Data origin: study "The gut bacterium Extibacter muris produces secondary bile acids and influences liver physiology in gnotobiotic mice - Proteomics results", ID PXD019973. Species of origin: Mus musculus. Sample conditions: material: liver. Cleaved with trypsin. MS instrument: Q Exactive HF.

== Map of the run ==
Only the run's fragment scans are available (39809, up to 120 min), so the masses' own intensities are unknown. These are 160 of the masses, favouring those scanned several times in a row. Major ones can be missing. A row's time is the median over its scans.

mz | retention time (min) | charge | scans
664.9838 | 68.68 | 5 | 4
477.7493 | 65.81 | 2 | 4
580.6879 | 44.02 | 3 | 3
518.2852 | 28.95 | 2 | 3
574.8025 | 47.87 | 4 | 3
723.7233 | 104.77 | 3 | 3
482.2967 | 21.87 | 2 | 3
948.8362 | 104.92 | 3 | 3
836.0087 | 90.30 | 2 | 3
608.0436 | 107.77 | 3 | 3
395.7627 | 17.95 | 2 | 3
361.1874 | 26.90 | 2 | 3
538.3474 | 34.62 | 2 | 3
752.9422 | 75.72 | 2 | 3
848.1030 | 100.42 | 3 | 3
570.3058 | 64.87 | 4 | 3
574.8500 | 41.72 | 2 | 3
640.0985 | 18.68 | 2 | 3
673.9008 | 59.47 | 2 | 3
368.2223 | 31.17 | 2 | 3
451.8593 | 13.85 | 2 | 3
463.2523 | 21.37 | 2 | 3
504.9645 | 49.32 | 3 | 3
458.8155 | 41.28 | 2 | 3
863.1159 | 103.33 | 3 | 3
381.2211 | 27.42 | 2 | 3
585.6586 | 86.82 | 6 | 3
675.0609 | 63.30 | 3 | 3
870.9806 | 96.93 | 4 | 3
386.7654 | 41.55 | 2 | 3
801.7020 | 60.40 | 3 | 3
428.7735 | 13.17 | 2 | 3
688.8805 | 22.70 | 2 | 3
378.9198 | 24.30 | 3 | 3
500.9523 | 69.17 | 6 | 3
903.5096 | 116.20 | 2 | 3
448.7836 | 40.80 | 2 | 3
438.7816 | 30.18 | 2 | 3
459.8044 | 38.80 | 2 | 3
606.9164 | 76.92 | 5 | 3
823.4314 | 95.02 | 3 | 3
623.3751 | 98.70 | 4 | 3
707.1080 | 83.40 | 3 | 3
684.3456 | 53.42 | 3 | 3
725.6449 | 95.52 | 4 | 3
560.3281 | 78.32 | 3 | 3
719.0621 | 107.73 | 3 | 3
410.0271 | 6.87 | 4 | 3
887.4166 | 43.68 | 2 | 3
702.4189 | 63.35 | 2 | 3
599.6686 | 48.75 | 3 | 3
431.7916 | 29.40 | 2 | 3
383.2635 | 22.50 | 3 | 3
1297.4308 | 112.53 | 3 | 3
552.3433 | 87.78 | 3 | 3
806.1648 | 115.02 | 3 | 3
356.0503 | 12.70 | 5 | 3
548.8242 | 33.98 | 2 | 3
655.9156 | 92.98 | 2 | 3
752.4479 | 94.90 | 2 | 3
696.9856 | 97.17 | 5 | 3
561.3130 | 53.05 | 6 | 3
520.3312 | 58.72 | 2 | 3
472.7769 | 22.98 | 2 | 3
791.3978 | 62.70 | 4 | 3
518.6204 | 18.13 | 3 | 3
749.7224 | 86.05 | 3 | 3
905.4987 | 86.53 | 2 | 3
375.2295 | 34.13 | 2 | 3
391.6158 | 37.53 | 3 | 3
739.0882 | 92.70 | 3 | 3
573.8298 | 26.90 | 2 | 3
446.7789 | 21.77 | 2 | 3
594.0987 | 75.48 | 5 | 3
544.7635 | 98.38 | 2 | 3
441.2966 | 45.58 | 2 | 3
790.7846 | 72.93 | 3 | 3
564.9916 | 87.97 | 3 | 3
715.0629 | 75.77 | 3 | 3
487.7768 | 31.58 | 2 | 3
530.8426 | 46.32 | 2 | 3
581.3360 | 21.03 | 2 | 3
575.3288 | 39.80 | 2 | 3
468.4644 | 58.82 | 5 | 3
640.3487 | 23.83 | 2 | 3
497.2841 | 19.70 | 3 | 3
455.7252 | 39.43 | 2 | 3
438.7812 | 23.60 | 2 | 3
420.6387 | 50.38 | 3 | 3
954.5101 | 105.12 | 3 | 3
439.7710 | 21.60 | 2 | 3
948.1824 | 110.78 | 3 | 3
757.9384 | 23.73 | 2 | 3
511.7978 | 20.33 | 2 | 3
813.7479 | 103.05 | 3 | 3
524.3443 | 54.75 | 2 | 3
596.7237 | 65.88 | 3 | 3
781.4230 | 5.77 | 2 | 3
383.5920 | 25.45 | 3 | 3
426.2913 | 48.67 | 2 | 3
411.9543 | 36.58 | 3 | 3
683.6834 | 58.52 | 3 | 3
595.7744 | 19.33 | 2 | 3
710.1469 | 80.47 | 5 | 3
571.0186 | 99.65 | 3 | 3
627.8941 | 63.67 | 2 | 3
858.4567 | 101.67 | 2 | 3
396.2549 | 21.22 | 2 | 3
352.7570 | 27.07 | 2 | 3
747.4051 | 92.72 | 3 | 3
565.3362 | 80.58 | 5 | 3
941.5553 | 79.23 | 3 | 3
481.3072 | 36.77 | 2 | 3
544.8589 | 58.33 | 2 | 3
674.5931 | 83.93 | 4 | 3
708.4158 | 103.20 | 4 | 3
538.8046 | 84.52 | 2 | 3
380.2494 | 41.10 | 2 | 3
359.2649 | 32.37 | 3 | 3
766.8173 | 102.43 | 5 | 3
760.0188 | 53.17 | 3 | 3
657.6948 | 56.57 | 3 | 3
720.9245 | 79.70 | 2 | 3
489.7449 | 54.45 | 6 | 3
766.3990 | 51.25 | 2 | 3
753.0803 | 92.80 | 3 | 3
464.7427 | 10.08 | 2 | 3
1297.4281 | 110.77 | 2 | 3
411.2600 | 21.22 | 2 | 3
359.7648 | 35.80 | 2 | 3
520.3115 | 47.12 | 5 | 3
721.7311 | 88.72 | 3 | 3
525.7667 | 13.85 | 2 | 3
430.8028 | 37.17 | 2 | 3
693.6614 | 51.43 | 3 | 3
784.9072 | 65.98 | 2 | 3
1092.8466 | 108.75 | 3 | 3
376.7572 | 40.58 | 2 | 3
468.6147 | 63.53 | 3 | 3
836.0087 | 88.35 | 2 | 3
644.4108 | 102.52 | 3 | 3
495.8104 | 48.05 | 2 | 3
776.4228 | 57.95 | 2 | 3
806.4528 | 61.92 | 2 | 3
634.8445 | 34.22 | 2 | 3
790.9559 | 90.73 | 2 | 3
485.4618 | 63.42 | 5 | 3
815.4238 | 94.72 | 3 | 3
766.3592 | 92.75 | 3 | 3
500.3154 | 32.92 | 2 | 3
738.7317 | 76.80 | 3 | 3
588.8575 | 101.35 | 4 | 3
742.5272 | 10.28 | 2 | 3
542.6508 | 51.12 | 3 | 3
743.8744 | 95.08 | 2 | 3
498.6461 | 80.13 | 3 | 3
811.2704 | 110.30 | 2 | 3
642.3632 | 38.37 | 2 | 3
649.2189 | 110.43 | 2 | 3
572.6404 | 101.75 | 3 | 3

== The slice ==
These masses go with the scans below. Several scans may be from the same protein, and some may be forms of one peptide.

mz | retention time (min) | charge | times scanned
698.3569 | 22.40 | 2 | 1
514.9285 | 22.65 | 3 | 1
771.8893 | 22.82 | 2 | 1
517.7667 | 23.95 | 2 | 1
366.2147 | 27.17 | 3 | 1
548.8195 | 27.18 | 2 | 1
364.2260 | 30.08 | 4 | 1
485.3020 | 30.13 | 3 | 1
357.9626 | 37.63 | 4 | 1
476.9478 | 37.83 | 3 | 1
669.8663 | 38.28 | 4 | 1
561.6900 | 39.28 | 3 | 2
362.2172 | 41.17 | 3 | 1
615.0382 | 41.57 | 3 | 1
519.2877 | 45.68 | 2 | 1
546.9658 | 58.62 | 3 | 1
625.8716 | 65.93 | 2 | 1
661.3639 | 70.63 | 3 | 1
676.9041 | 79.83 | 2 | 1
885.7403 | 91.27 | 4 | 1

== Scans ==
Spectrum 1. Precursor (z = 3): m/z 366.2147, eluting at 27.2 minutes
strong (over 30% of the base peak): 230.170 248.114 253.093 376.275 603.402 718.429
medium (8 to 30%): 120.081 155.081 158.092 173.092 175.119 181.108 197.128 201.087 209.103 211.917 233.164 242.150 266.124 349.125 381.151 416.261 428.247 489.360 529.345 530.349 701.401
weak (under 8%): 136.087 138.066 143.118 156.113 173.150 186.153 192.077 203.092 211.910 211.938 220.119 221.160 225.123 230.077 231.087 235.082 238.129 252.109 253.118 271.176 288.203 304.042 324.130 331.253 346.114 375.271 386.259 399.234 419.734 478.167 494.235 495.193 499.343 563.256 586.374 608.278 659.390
Annotation:
376.275 → y1+ +K(+229.16)
489.360 → y2+ +L
603.402 → y3+ +N
718.429 → y4+ +D
428.247 → y5++ +H
242.150 → b3+ +LGA
494.235 → b5+ +HD
608.278 → b6+ +N
586.374 → y3-NH3+
701.401 → y4-NH3+
419.734 → y5-NH3++
143.118 → a2+
266.124 → int GAH
324.130 → int AHD
381.151 → int GAHD
230.170 → whole tag
Candidates:
#1 LGAHDNLK(+229.16) | almost certain, 99%
From: Fatty acid-binding protein, intestinal (Fabp2, P55050)

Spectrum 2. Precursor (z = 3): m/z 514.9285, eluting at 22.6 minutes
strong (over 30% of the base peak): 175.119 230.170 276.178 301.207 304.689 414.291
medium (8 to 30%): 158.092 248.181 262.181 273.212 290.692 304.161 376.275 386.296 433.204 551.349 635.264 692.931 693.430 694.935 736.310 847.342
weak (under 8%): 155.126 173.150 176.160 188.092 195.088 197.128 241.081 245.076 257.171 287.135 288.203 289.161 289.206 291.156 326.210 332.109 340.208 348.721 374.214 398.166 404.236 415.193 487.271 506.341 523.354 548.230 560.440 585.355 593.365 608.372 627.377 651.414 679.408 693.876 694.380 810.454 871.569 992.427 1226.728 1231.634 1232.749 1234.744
Annotation:
175.119 → y1+ +R
304.161 → y2+ +E
433.204 → y3+ +E
548.230 → y4+ +D
635.264 → y5+ +S
736.310 → y6+ +T
992.427 → y9+ +GAQ
301.207 → b1+ +(+229.16)-A
414.291 → b2+ +L
551.349 → b3+ +H
276.178 → b3++
608.372 → b4+ +G
304.689 → b4++
679.408 → b5+ +A
340.208 → b5++
404.236 → b6++ +Q
158.092 → y1-NH3+
287.135 → y2-NH3+
415.193 → y3-H2O+
847.342 → y7-NH3+
273.212 → a1+
386.296 → a2+
523.354 → a3+
651.414 → a5+
195.088 → int HG
245.076 → int DE
332.109 → int SDE
230.170 → whole tag
Candidates:
#1 (+229.16)-ALHGAQTSDEER | almost certain, 99%
From: SRA stem-loop-interacting RNA-binding protein, mitochondrial (Slirp, Q9D8T7)

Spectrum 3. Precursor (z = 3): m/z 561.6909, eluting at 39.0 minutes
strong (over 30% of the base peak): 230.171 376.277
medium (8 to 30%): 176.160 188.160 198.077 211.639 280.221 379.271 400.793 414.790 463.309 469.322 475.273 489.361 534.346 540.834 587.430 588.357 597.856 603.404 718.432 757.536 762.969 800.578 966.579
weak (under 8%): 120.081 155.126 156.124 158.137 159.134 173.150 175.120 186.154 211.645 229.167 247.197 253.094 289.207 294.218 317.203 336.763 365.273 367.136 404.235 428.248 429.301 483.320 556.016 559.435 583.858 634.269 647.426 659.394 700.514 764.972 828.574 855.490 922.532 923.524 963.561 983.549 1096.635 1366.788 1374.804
Compared with scan 1, the neutral mass is about 586.43 Da heavier. Shared peaks include scan 1's y1+, y2+, y3+, y4+ and y5++. Shifted by that mass: scan 1's b3+ to 828.574 (b4+ here).
Annotation:
376.277 → y1+ +K(+229.16)
489.361 → y2+ +L
603.404 → y3+ +N
718.432 → y4+ +D
855.490 → y5+ +H
428.248 → y5++
983.549 → y7+ +GA
1096.635 → y8+ +L
587.430 → b1+ +(+229.16)-K(+229.16)
294.218 → b1++
700.514 → b2+ +L
757.536 → b3+ +G
379.271 → b3++
828.574 → b4+ +A
414.790 → b4++
483.320 → b5++ +H
540.834 → b6++ +D
597.856 → b7++ +N
559.435 → a1+
800.578 → a4+
556.016 → parent-NH3+++
367.136 → int HDN
230.171 → whole tag
Candidates:
#1 (+229.16)-K(+229.16)LGAHDNLK(+229.16) | almost certain, 99%
From: Fatty acid-binding protein, intestinal (Fabp2, P55050)
Apparently also in the isolation window: (+229.16)-SSALASK(+229.16)/2 at m/z 561.35, with b2+ 404.235, y2+ 463.309, b3+ 475.273, y3+ 534.346, b4+ 588.357, y4+ 647.426, b5+ 659.394

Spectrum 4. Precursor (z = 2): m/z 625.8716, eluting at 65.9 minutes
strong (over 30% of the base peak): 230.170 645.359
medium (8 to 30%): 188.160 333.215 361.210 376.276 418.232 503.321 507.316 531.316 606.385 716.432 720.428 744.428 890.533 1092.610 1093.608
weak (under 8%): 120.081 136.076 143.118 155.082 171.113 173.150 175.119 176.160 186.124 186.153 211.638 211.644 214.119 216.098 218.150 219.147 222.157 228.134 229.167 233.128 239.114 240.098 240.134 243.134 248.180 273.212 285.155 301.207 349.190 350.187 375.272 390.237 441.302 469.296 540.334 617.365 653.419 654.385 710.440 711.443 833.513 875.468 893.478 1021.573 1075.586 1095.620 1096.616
Annotation:
376.276 → y1+ +K(+229.16)
507.316 → y2+ +M
606.385 → y3+ +V
720.428 → y4+ +N
833.513 → y5+ +I
890.533 → y6+ +G
361.210 → b1+ +(+229.16)-M
418.232 → b2+ +G
531.316 → b3+ +I
645.359 → b4+ +N
744.428 → b5+ +V
875.468 → b6+ +M
333.215 → a1+
390.237 → a2+
503.321 → a3+
617.365 → a4+
716.432 → a5+
143.118 → int GI-CO
171.113 → int GI
186.124 → int NV-CO
214.119 → int NV
228.134 → int IN
285.155 → int GIN
230.170 → whole tag
Candidates:
#1 (+229.16)-MGINVMK(+229.16) | almost certain, 99%
From: Fatty acid-binding protein, intestinal (Fabp2, P55050)
Apparently also in the isolation window: (+229.16)-APAAIGPYSQAVQVDR/3 at m/z 624.68, with y1+ 175.119, b3+ 469.296, b4+ 540.334, b5+ 653.419, b6+ 710.440

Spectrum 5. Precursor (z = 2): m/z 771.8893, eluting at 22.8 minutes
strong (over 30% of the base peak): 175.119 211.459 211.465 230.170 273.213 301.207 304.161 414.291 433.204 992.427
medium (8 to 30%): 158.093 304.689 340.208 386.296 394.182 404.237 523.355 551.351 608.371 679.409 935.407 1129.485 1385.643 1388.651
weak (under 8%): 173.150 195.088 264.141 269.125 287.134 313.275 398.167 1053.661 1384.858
Same neutral mass as scan 2, in a different charge state and at about the same time. Recurring here: that scan's b3+, b4+, b5+, b6++, y1+, y2+, y3+ and y9+.
Annotation:
175.119 → y1+ +R
304.161 → y2+ +E
433.204 → y3+ +E
935.407 → y8+
992.427 → y9+ +G
1129.485 → y10+ +H
301.207 → b1+ +(+229.16)-A
414.291 → b2+ +L
551.351 → b3+ +H
608.371 → b4+ +G
679.409 → b5+ +A
404.237 → b6++ +Q
158.093 → y1-NH3+
287.134 → y2-NH3+
273.213 → a1+
386.296 → a2+
523.355 → a3+
195.088 → int HG
394.182 → int HGAQ
230.170 → whole tag
Candidates:
#1 (+229.16)-ALHGAQTSDEER | almost certain, 99%
From: SRA stem-loop-interacting RNA-binding protein, mitochondrial (Slirp, Q9D8T7)

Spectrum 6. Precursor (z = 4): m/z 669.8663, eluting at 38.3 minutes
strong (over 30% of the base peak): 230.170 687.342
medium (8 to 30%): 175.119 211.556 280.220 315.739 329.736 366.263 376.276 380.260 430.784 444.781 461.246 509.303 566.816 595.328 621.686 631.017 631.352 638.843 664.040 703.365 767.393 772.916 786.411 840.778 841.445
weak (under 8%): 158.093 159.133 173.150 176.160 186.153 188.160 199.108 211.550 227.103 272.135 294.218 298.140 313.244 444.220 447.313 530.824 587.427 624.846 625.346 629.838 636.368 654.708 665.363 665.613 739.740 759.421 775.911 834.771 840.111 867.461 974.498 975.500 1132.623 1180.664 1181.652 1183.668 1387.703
Annotation:
175.119 → y1+ +R
461.246 → y4+ +ATN
687.342 → y6+ +PE
786.411 → y7+ +V
636.368 → y9++ +QK(+229.16)
772.916 → y12++ +GSE
587.427 → b1+ +(+229.16)-K(+229.16)
294.218 → b1++
329.736 → b2++ +A
380.260 → b3++ +T
444.781 → b4++ +E
509.303 → b5++ +E
1132.623 → b6+ +D
566.816 → b6++
595.328 → b7++ +G
638.843 → b8++ +S
703.365 → b9++ +E
767.393 → b10++ +Q
631.017 → b11+++ +K(+229.16)
664.040 → b12+++ +V
158.093 → y1-NH3+
272.135 → y2-NH3+
444.220 → y4-NH3+
629.838 → b8-H2O++
1387.703 → b9-H2O+
665.363 → parent-H2O++++
665.613 → parent-NH3++++
199.108 → int PE-CO
227.103 → int PE
298.140 → int PEA
230.170 → whole tag
631.352 → b11+++ iso1
Candidates:
#1 (+229.16)-K(+229.16)ATEEDGSEQK(+229.16)VPEATNR | almost certain, 99%
From: Antithrombin-III (Serpinc1, P32261)

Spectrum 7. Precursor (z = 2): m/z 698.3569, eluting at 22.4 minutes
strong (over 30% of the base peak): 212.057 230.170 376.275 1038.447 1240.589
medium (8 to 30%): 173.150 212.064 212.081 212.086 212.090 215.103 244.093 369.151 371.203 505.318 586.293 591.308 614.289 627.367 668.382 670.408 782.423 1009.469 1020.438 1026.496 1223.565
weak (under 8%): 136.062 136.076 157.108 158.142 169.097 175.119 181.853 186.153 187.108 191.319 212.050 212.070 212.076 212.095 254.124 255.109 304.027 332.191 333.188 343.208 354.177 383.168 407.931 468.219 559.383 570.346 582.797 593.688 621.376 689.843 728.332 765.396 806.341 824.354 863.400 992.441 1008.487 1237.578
Annotation:
376.275 → y1+ +K(+229.16)
505.318 → y2+ +E
668.382 → y3+ +Y
782.423 → y4+ +N
591.308 → y7++ +RNE
215.103 → b2+ +VD
371.203 → b3+ +R
614.289 → b5+ +NE
728.332 → b6+ +N
1020.438 → b8+ +YE
765.396 → y4-NH3+
1008.487 → y6-NH3+
582.797 → y7-NH3++
354.177 → b3-NH3+
468.219 → b4-NH3+
187.108 → a2+
343.208 → a3+
586.293 → a5+
992.441 → a8+
689.843 → parent-NH3++
136.076 → imm Y
230.170 → whole tag
Candidates:
#1 VDRNENYEK(+229.16) | almost certain, 99%
From: Fatty acid-binding protein, intestinal (Fabp2, P55050)

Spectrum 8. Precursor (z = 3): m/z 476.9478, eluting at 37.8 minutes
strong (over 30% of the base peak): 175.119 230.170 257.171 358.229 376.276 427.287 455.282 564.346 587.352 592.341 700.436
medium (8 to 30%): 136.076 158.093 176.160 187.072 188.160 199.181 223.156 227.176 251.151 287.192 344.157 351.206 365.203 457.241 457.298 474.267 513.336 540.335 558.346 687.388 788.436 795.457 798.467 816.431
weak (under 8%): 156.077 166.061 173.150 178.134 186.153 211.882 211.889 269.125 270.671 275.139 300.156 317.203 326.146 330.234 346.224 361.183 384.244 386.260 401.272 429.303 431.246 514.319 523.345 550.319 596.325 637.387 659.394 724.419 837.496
Annotation:
175.119 → y1+ +R
361.183 → y3+ +GE
474.267 → y4+ +L
587.352 → y5+ +L
700.436 → y6+ +L
837.496 → y7+ +H
287.192 → b1+ +(+229.16)-G
384.244 → b2+ +P
455.282 → b3+ +A
592.341 → b4+ +H
365.203 → b5++ +H
158.093 → y1-NH3+
344.157 → y3-NH3+
457.241 → y4-NH3+
427.287 → a3+
564.346 → a4+
300.156 → int LGE
230.170 → whole tag
Candidates:
#1 (+229.16)-GPAHHLLLGER | almost certain, 99%
From: Nicotinate-nucleotide pyrophosphorylase [carboxylating] (Qprt, Q91X91)

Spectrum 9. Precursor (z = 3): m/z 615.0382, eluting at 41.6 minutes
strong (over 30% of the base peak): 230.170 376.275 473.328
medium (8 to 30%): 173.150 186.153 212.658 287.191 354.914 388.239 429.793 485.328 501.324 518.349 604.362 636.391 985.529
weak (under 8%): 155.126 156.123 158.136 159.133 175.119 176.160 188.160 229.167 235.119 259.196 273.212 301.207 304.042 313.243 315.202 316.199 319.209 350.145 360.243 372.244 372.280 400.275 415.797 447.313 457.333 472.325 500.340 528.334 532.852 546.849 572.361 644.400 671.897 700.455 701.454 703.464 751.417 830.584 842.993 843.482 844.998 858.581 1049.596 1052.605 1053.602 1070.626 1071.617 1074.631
Annotation:
376.275 → y1+ +K(+229.16)
473.328 → y2+ +P
636.391 → y3+ +Y
751.417 → y4+ +D
985.529 → y6+ +PH
671.897 → y7++ +K(+229.16)
287.191 → b1+ +(+229.16)-G
388.239 → b2+ +T
501.324 → b3+ +L
858.581 → b4+ +K(+229.16)
429.793 → b4++
546.849 → b6++ +PH
604.362 → b7++ +D
259.196 → a1+
360.243 → a2+
830.584 → a4+
350.145 → int PHD
230.170 → whole tag
Candidates:
#1 (+229.16)-GTLK(+229.16)PHDYPK(+229.16) | almost certain, 99%
From: Phytanoyl-CoA dioxygenase, peroxisomal (Phyh, O35386)

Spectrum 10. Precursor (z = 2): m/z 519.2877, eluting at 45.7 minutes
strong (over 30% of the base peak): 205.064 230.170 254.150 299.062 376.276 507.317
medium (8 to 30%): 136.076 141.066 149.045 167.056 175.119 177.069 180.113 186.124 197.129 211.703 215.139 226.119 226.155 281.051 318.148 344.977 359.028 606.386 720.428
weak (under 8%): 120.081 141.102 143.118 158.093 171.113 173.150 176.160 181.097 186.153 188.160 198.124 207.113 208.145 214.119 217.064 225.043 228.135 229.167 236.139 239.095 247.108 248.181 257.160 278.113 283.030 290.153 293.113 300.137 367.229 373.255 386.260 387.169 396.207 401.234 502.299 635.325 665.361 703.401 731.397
Relative to scan 4, this peptide measures about 213.17 Da lighter. The peaks in common include that scan's y1+, y2+, y3+ and y4+. Shifted by that mass: scan 4's b2+ to 205.064, b3+ to 318.148.
Annotation:
376.276 → y1+ +K(+229.16)
507.317 → y2+ +M
606.386 → y3+ +V
720.428 → y4+ +N
205.064 → b2+ +M(+15.99)G
318.148 → b3+ +I
703.401 → y4-NH3+
141.066 → b2-CH4SO+
254.150 → b3-CH4SO+
300.137 → b3-H2O+
177.069 → a2+
290.153 → a3+
230.170 → whole tag
Candidates:
#1 M(+15.99)GINVMK(+229.16) | almost certain, 99%
From: Fatty acid-binding protein, intestinal (Fabp2, P55050)

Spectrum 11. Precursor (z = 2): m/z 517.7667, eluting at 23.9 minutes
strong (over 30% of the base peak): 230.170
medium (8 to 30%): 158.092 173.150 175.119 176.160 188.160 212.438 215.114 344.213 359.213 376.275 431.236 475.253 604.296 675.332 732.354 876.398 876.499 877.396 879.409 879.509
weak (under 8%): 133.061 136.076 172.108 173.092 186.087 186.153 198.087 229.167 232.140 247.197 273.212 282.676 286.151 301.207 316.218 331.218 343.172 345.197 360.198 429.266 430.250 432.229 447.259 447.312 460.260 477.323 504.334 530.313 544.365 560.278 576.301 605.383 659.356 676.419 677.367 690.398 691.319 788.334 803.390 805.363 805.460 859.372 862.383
Annotation:
175.119 → y1+ +R
232.140 → y2+ +G
360.198 → y4+ +GA
431.236 → y5+ +A
560.278 → y6+ +E
691.319 → y7+ +M
344.213 → b1+ +(+229.16)-N
475.253 → b2+ +M
604.296 → b3+ +E
675.332 → b4+ +A
732.354 → b5+ +G
803.390 → b6+ +A
158.092 → y1-NH3+
215.114 → y2-NH3+
286.151 → y3-NH3+
343.172 → y4-NH3+
316.218 → a1+
447.259 → a2+
576.301 → a3+
186.087 → int GAG
230.170 → whole tag
Candidates:
#1 (+229.16)-NMEAGAGR | almost certain, 99%
From: Triokinase/FMN cyclase (Tkfc, Q8VC30)

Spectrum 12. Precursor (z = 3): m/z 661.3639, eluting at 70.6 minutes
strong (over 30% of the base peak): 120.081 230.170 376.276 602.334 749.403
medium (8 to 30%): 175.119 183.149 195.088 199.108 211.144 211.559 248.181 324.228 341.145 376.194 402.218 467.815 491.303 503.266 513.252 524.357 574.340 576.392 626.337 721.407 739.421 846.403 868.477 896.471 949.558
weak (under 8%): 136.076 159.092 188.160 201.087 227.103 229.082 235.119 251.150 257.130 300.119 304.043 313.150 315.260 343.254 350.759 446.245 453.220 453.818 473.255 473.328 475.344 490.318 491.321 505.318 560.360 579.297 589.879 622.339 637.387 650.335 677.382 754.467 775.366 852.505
Annotation:
175.119 → y1+ +R
376.194 → y4+ +GSG
513.252 → y5+ +H
257.130 → y5++
626.337 → y6+ +I
739.421 → y7+ +L
852.505 → y8+ +L
949.558 → y9+ +P
402.218 → b2+ +(+229.16)-GD
503.266 → b3+ +T
602.334 → b4+ +V
749.403 → b5+ +F
896.471 → b6+ +F
622.339 → b9++ +HPL
721.407 → y7-H2O+
574.340 → a4+
868.477 → a6+
324.228 → int PLL
120.081 → imm F
230.170 → whole tag
Candidates:
#1 (+229.16)-GDTVFFHPLLIHGSGR | almost certain, 99%
From: Phytanoyl-CoA dioxygenase, peroxisomal (Phyh, O35386)

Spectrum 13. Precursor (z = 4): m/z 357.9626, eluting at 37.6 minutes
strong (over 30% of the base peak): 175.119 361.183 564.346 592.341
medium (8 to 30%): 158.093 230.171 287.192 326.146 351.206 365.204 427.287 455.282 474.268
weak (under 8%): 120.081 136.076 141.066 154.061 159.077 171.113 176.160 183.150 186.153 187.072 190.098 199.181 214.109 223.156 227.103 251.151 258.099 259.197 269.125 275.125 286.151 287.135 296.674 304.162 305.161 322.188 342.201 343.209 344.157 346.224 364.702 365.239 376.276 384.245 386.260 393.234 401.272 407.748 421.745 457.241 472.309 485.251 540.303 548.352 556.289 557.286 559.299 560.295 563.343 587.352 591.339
Same neutral mass as scan 8, at another charge and at about the same time. The peaks in common include scan 8's b2+, b3+, b4+, b5++, y1+, y3+, y4+ and y5+.
Annotation:
175.119 → y1+ +R
304.162 → y2+ +E
361.183 → y3+ +G
474.268 → y4+ +L
587.352 → y5+ +L
287.192 → b1+ +(+229.16)-G
384.245 → b2+ +P
455.282 → b3+ +A
592.341 → b4+ +H
296.674 → b4++
365.204 → b5++ +H
421.745 → b6++ +L
563.343 → b9++ +LLG
158.093 → y1-NH3+
286.151 → y2-H2O+
287.135 → y2-NH3+
344.157 → y3-NH3+
457.241 → y4-NH3+
259.197 → a1+
427.287 → a3+
564.346 → a4+
159.077 → int GE-CO
171.113 → int LG
187.072 → int GE
223.156 → int HL-CO
251.151 → int HL
275.125 → int HH
230.171 → whole tag
Candidates:
#1 (+229.16)-GPAHHLLLGER | almost certain, 99%
From: Nicotinate-nucleotide pyrophosphorylase [carboxylating] (Qprt, Q91X91)

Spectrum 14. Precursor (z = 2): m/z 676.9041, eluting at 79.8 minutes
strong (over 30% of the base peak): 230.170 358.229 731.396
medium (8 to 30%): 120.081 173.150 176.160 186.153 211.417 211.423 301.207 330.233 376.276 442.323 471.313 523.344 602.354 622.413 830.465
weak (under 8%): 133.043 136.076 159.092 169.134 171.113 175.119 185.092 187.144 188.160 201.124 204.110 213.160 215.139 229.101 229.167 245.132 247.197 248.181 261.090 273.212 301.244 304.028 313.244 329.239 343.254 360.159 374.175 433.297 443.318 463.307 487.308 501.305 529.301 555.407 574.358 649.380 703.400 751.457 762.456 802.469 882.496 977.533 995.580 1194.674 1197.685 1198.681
Annotation:
376.276 → y1+ +K(+229.16)
523.344 → y2+ +F
622.413 → y3+ +V
751.457 → y4+ +E
882.496 → y5+ +M
995.580 → y6+ +L
358.229 → b1+ +(+229.16)-Q
471.313 → b2+ +L
602.354 → b3+ +M
731.396 → b4+ +E
830.465 → b5+ +V
977.533 → b6+ +F
330.233 → a1+
443.318 → a2+
574.358 → a3+
703.400 → a4+
802.469 → a5+
245.132 → int LM
261.090 → int ME
360.159 → int MEV
374.175 → int LME
120.081 → imm F
230.170 → whole tag
Candidates:
#1 (+229.16)-QLMEVFK(+229.16) | almost certain, 99%
From: Antithrombin-III (Serpinc1, P32261)

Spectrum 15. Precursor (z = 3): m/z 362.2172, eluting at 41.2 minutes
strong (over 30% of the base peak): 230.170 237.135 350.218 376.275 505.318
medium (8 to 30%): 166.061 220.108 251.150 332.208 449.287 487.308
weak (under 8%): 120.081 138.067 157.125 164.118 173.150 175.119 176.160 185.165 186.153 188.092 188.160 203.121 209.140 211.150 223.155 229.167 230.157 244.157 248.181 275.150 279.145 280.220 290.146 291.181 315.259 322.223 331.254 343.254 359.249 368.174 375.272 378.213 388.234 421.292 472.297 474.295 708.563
Annotation:
376.275 → y1+ +K(+229.16)
505.318 → y2+ +E
237.135 → b2+ +VH
350.218 → b3+ +L
449.287 → b4+ +V
359.249 → y1-NH3+
487.308 → y2-H2O+
244.157 → y2-H2O++
332.208 → b3-H2O+
209.140 → a2+
322.223 → a3+
421.292 → a4+
223.155 → int HL-CO
251.150 → int HL
230.170 → whole tag
Candidates:
#1 VHLVMEK(+229.16) | almost certain, 99%
From: Phytanoyl-CoA dioxygenase, peroxisomal (Phyh, O35386)

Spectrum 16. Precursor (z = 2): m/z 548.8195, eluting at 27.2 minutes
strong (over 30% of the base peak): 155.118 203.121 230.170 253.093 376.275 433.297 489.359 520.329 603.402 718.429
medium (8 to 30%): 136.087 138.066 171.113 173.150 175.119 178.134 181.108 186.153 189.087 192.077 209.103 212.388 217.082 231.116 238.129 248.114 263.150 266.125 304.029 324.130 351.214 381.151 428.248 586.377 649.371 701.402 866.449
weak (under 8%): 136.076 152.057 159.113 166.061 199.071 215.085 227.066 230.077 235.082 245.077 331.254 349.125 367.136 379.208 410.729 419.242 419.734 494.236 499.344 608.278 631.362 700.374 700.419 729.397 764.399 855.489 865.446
Same neutral mass as scan 1, at another charge and at about the same time. Recurring here: scan 1's b5+, b6+, y1+, y2+, y3+, y4+ and y5++.
Annotation:
376.275 → y1+ +K(+229.16)
489.359 → y2+ +L
603.402 → y3+ +N
718.429 → y4+ +D
855.489 → y5+ +H
428.248 → y5++
171.113 → b2+ +LG
379.208 → b4+ +AH
494.236 → b5+ +D
608.278 → b6+ +N
586.377 → y3-NH3+
700.419 → y4-H2O+
701.402 → y4-NH3+
419.242 → y5-H2O++
419.734 → y5-NH3++
351.214 → a4+
266.125 → int GAH
324.130 → int AHD
367.136 → int HDN
381.151 → int GAHD
230.170 → whole tag
Candidates:
#1 LGAHDNLK(+229.16) | almost certain, 99%
From: Fatty acid-binding protein, intestinal (Fabp2, P55050)

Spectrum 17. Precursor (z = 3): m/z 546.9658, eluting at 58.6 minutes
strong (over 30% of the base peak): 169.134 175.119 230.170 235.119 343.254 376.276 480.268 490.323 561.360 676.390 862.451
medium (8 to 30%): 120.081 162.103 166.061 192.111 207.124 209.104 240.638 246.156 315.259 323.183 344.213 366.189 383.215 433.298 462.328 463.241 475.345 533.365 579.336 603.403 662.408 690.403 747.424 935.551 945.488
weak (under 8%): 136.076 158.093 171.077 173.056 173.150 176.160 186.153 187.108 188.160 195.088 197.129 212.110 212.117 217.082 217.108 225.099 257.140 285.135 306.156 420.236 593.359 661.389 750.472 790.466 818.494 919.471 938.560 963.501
Annotation:
175.119 → y1+ +R
246.156 → y2+ +A
383.215 → y3+ +H
192.111 → y3++
480.268 → y4+ +P
240.638 → y4++
579.336 → y5+ +V
676.390 → y6+ +P
343.254 → b1+ +(+229.16)-L
490.323 → b2+ +F
561.360 → b3+ +A
690.403 → b4+ +E
747.424 → b5+ +G
862.451 → b6+ +D
963.501 → b7+ +T
158.093 → y1-NH3+
366.189 → y3-NH3+
463.241 → y4-NH3+
945.488 → b7-H2O+
315.259 → a1+
462.328 → a2+
533.365 → a3+
662.408 → a4+
169.134 → int PV-CO
173.056 → int GD
197.129 → int PV
207.124 → int PH-CO
209.104 → int HA
217.082 → int DT
235.119 → int PH
306.156 → int PHA
120.081 → imm F
230.170 → whole tag
Candidates:
#1 (+229.16)-LFAEGDTPVPHAR | almost certain, 99%
From: Nicotinate-nucleotide pyrophosphorylase [carboxylating] (Qprt, Q91X91)

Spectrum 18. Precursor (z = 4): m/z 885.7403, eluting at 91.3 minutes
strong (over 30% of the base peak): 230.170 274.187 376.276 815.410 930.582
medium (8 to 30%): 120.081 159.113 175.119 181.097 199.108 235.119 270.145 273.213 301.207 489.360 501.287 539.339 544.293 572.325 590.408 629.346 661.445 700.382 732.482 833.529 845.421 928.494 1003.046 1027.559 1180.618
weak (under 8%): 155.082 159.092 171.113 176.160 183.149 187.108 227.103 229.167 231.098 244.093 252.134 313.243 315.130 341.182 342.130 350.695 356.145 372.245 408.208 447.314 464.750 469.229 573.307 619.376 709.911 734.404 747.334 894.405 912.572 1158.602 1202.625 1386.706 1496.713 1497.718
Annotation:
376.276 → y1+ +K(+229.16)
489.360 → y2+ +L
590.408 → y3+ +T
661.445 → y4+ +A
732.482 → y5+ +A
833.529 → y6+ +T
930.582 → y7+ +P
301.207 → b1+ +(+229.16)-A
372.245 → b2+ +A
501.287 → b3+ +E
572.325 → b4+ +A
629.346 → b5+ +G
700.382 → b6+ +A
815.410 → b7+ +D
928.494 → b8+ +L
1027.559 → b9+ +V
1158.602 → b10+ +M
1386.706 → b12+ +LD
1003.046 → b15++ +NFK(+229.16)
1180.618 → b18++ +PEE
912.572 → y7-H2O+
273.213 → a1+
171.113 → int PT-CO
181.097 → int PT-H2O
199.108 → int PT
227.103 → int PE
235.119 → int HP
244.093 → int GAD
252.134 → int PTA-H2O
270.145 → int PTA
315.130 → int AGAD
341.182 → int PTAA
356.145 → int PEE
469.229 → int PEEL
619.376 → int NFK(+229.16)
734.404 → int DNFK(+229.16)
120.081 → imm F
230.170 → whole tag
Candidates:
#1 (+229.16)-AAEAGADLVMLDNFK(+229.16)PEELHPTAATLK(+229.16) | almost certain, 99%
From: Nicotinate-nucleotide pyrophosphorylase [carboxylating] (Qprt, Q91X91)

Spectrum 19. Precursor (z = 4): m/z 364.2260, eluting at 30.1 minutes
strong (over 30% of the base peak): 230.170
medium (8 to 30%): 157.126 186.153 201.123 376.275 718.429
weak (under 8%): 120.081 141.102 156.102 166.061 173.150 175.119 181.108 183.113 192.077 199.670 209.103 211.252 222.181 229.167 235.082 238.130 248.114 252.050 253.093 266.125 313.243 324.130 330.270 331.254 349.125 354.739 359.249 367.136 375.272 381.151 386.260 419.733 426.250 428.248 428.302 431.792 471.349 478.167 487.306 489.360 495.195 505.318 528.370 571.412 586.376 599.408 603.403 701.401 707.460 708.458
Against scan 3, the neutral mass is about 229.18 Da lighter. The peaks in common include that scan's y1+, y2+, y3+, y4+ and y5++. Moved by the same mass, divided by the ion's charge: that scan's b2+ to 471.349, b3+ to 528.370, b4+ to 599.408, b6++ to 426.250.
Annotation:
376.275 → y1+ +K(+229.16)
489.360 → y2+ +L
603.403 → y3+ +N
718.429 → y4+ +D
428.248 → y5++ +H
471.349 → b2+ +(+229.16)-KL
528.370 → b3+ +G
599.408 → b4+ +A
426.250 → b6++ +HD
359.249 → y1-NH3+
586.376 → y3-NH3+
701.401 → y4-NH3+
419.733 → y5-NH3++
330.270 → a1+
571.412 → a4+
266.125 → int GAH
324.130 → int AHD
367.136 → int HDN
381.151 → int GAHD
230.170 → whole tag
Candidates:
#1 (+229.16)-KLGAHDNLK(+229.16) | about even, 60%
#2 K(+229.16)LGAHDNLK(+229.16) | less likely, 35%
Too few site-determining ions to place the modification firmly.
From: Fatty acid-binding protein, intestinal (Fabp2, P55050)

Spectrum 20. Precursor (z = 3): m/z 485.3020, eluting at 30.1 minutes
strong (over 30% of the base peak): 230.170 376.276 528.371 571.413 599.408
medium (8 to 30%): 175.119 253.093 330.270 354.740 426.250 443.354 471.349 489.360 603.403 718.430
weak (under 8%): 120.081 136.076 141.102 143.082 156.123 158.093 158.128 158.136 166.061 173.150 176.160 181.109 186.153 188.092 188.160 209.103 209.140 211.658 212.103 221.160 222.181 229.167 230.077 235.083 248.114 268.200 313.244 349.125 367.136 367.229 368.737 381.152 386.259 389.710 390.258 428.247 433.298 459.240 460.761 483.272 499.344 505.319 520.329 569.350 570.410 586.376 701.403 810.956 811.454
Compared with scan 3, the neutral mass is about 229.17 Da lighter. Recurring here: scan 3's y1+, y2+, y3+, y4+ and y5++. Shifted by that mass, divided by the ion's charge: that scan's b2+ to 471.349, b3+ to 528.371, b4+ to 599.408, b5++ to 368.737, b6++ to 426.250.
Annotation:
376.276 → y1+ +K(+229.16)
489.360 → y2+ +L
603.403 → y3+ +N
718.430 → y4+ +D
428.247 → y5++ +H
471.349 → b2+ +K(+229.16)L
528.371 → b3+ +G
599.408 → b4+ +A
368.737 → b5++ +H
426.250 → b6++ +D
483.272 → b7++ +N
586.376 → y3-NH3+
701.403 → y4-NH3+
330.270 → a1+
443.354 → a2+
571.413 → a4+
181.109 → int AH-CO
209.103 → int AH
230.077 → int DN
253.093 → int HD
367.136 → int HDN
381.152 → int GAHD
230.170 → whole tag
Candidates:
#1 K(+229.16)LGAHDNLK(+229.16) | highly likely, 85%
#2 (+229.16)-KLGAHDNLK(+229.16) | less likely, 10%
Too few site-determining ions to place the modification firmly.
From: Fatty acid-binding protein, intestinal (Fabp2, P55050)

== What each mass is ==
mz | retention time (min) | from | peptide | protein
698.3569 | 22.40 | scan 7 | VDRNENYEK(+229.16) | Fabp2
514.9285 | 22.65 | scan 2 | (+229.16)-ALHGAQTSDEER | Slirp
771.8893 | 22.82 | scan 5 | (+229.16)-ALHGAQTSDEER | Slirp
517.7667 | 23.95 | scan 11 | (+229.16)-NMEAGAGR | Tkfc
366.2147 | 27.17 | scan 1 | LGAHDNLK(+229.16) | Fabp2
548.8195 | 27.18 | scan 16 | LGAHDNLK(+229.16) | Fabp2
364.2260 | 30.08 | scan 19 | (+229.16)-KLGAHDNLK(+229.16) (site uncertain) | Fabp2
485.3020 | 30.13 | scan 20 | K(+229.16)LGAHDNLK(+229.16) (site uncertain) | Fabp2
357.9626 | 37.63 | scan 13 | (+229.16)-GPAHHLLLGER | Qprt
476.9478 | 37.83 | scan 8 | (+229.16)-GPAHHLLLGER | Qprt
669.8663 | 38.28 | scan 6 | (+229.16)-K(+229.16)ATEEDGSEQK(+229.16)VPEATNR | Serpinc1
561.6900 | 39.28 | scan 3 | (+229.16)-K(+229.16)LGAHDNLK(+229.16) | Fabp2
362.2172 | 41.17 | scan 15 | VHLVMEK(+229.16) | Phyh
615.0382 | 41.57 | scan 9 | (+229.16)-GTLK(+229.16)PHDYPK(+229.16) | Phyh
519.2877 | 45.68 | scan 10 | M(+15.99)GINVMK(+229.16) | Fabp2
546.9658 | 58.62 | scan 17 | (+229.16)-LFAEGDTPVPHAR | Qprt
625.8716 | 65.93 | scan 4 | (+229.16)-MGINVMK(+229.16) | Fabp2
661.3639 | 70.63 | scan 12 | (+229.16)-GDTVFFHPLLIHGSGR | Phyh
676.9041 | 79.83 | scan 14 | (+229.16)-QLMEVFK(+229.16) | Serpinc1
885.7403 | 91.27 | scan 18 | (+229.16)-AAEAGADLVMLDNFK(+229.16)PEELHPTAATLK(+229.16) | Qprt

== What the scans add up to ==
- Scans 1, 3, 4, 7, 10, 16, 19 and 20: 4 peptides of Fatty acid-binding protein, intestinal (Fabp2, P55050). These scans cover residues 9-17, 22-28 and 30-38 of its 132 residues.
- Scans 6 and 14: 2 peptides of Antithrombin-III (Serpinc1, P32261). These scans cover residues 62-79 and 134-140 of its 465 residues.
- Scans 8, 13, 17 and 18: 3 peptides of Nicotinate-nucleotide pyrophosphorylase [carboxylating] (Qprt, Q91X91). These scans cover residues 92-102, 211-237 and 285-297 of its 299 residues.
- Scans 9, 12 and 15: 3 peptides of Phytanoyl-CoA dioxygenase, peroxisomal (Phyh, O35386). These scans cover residues 215-224 and 246-268 of its 338 residues.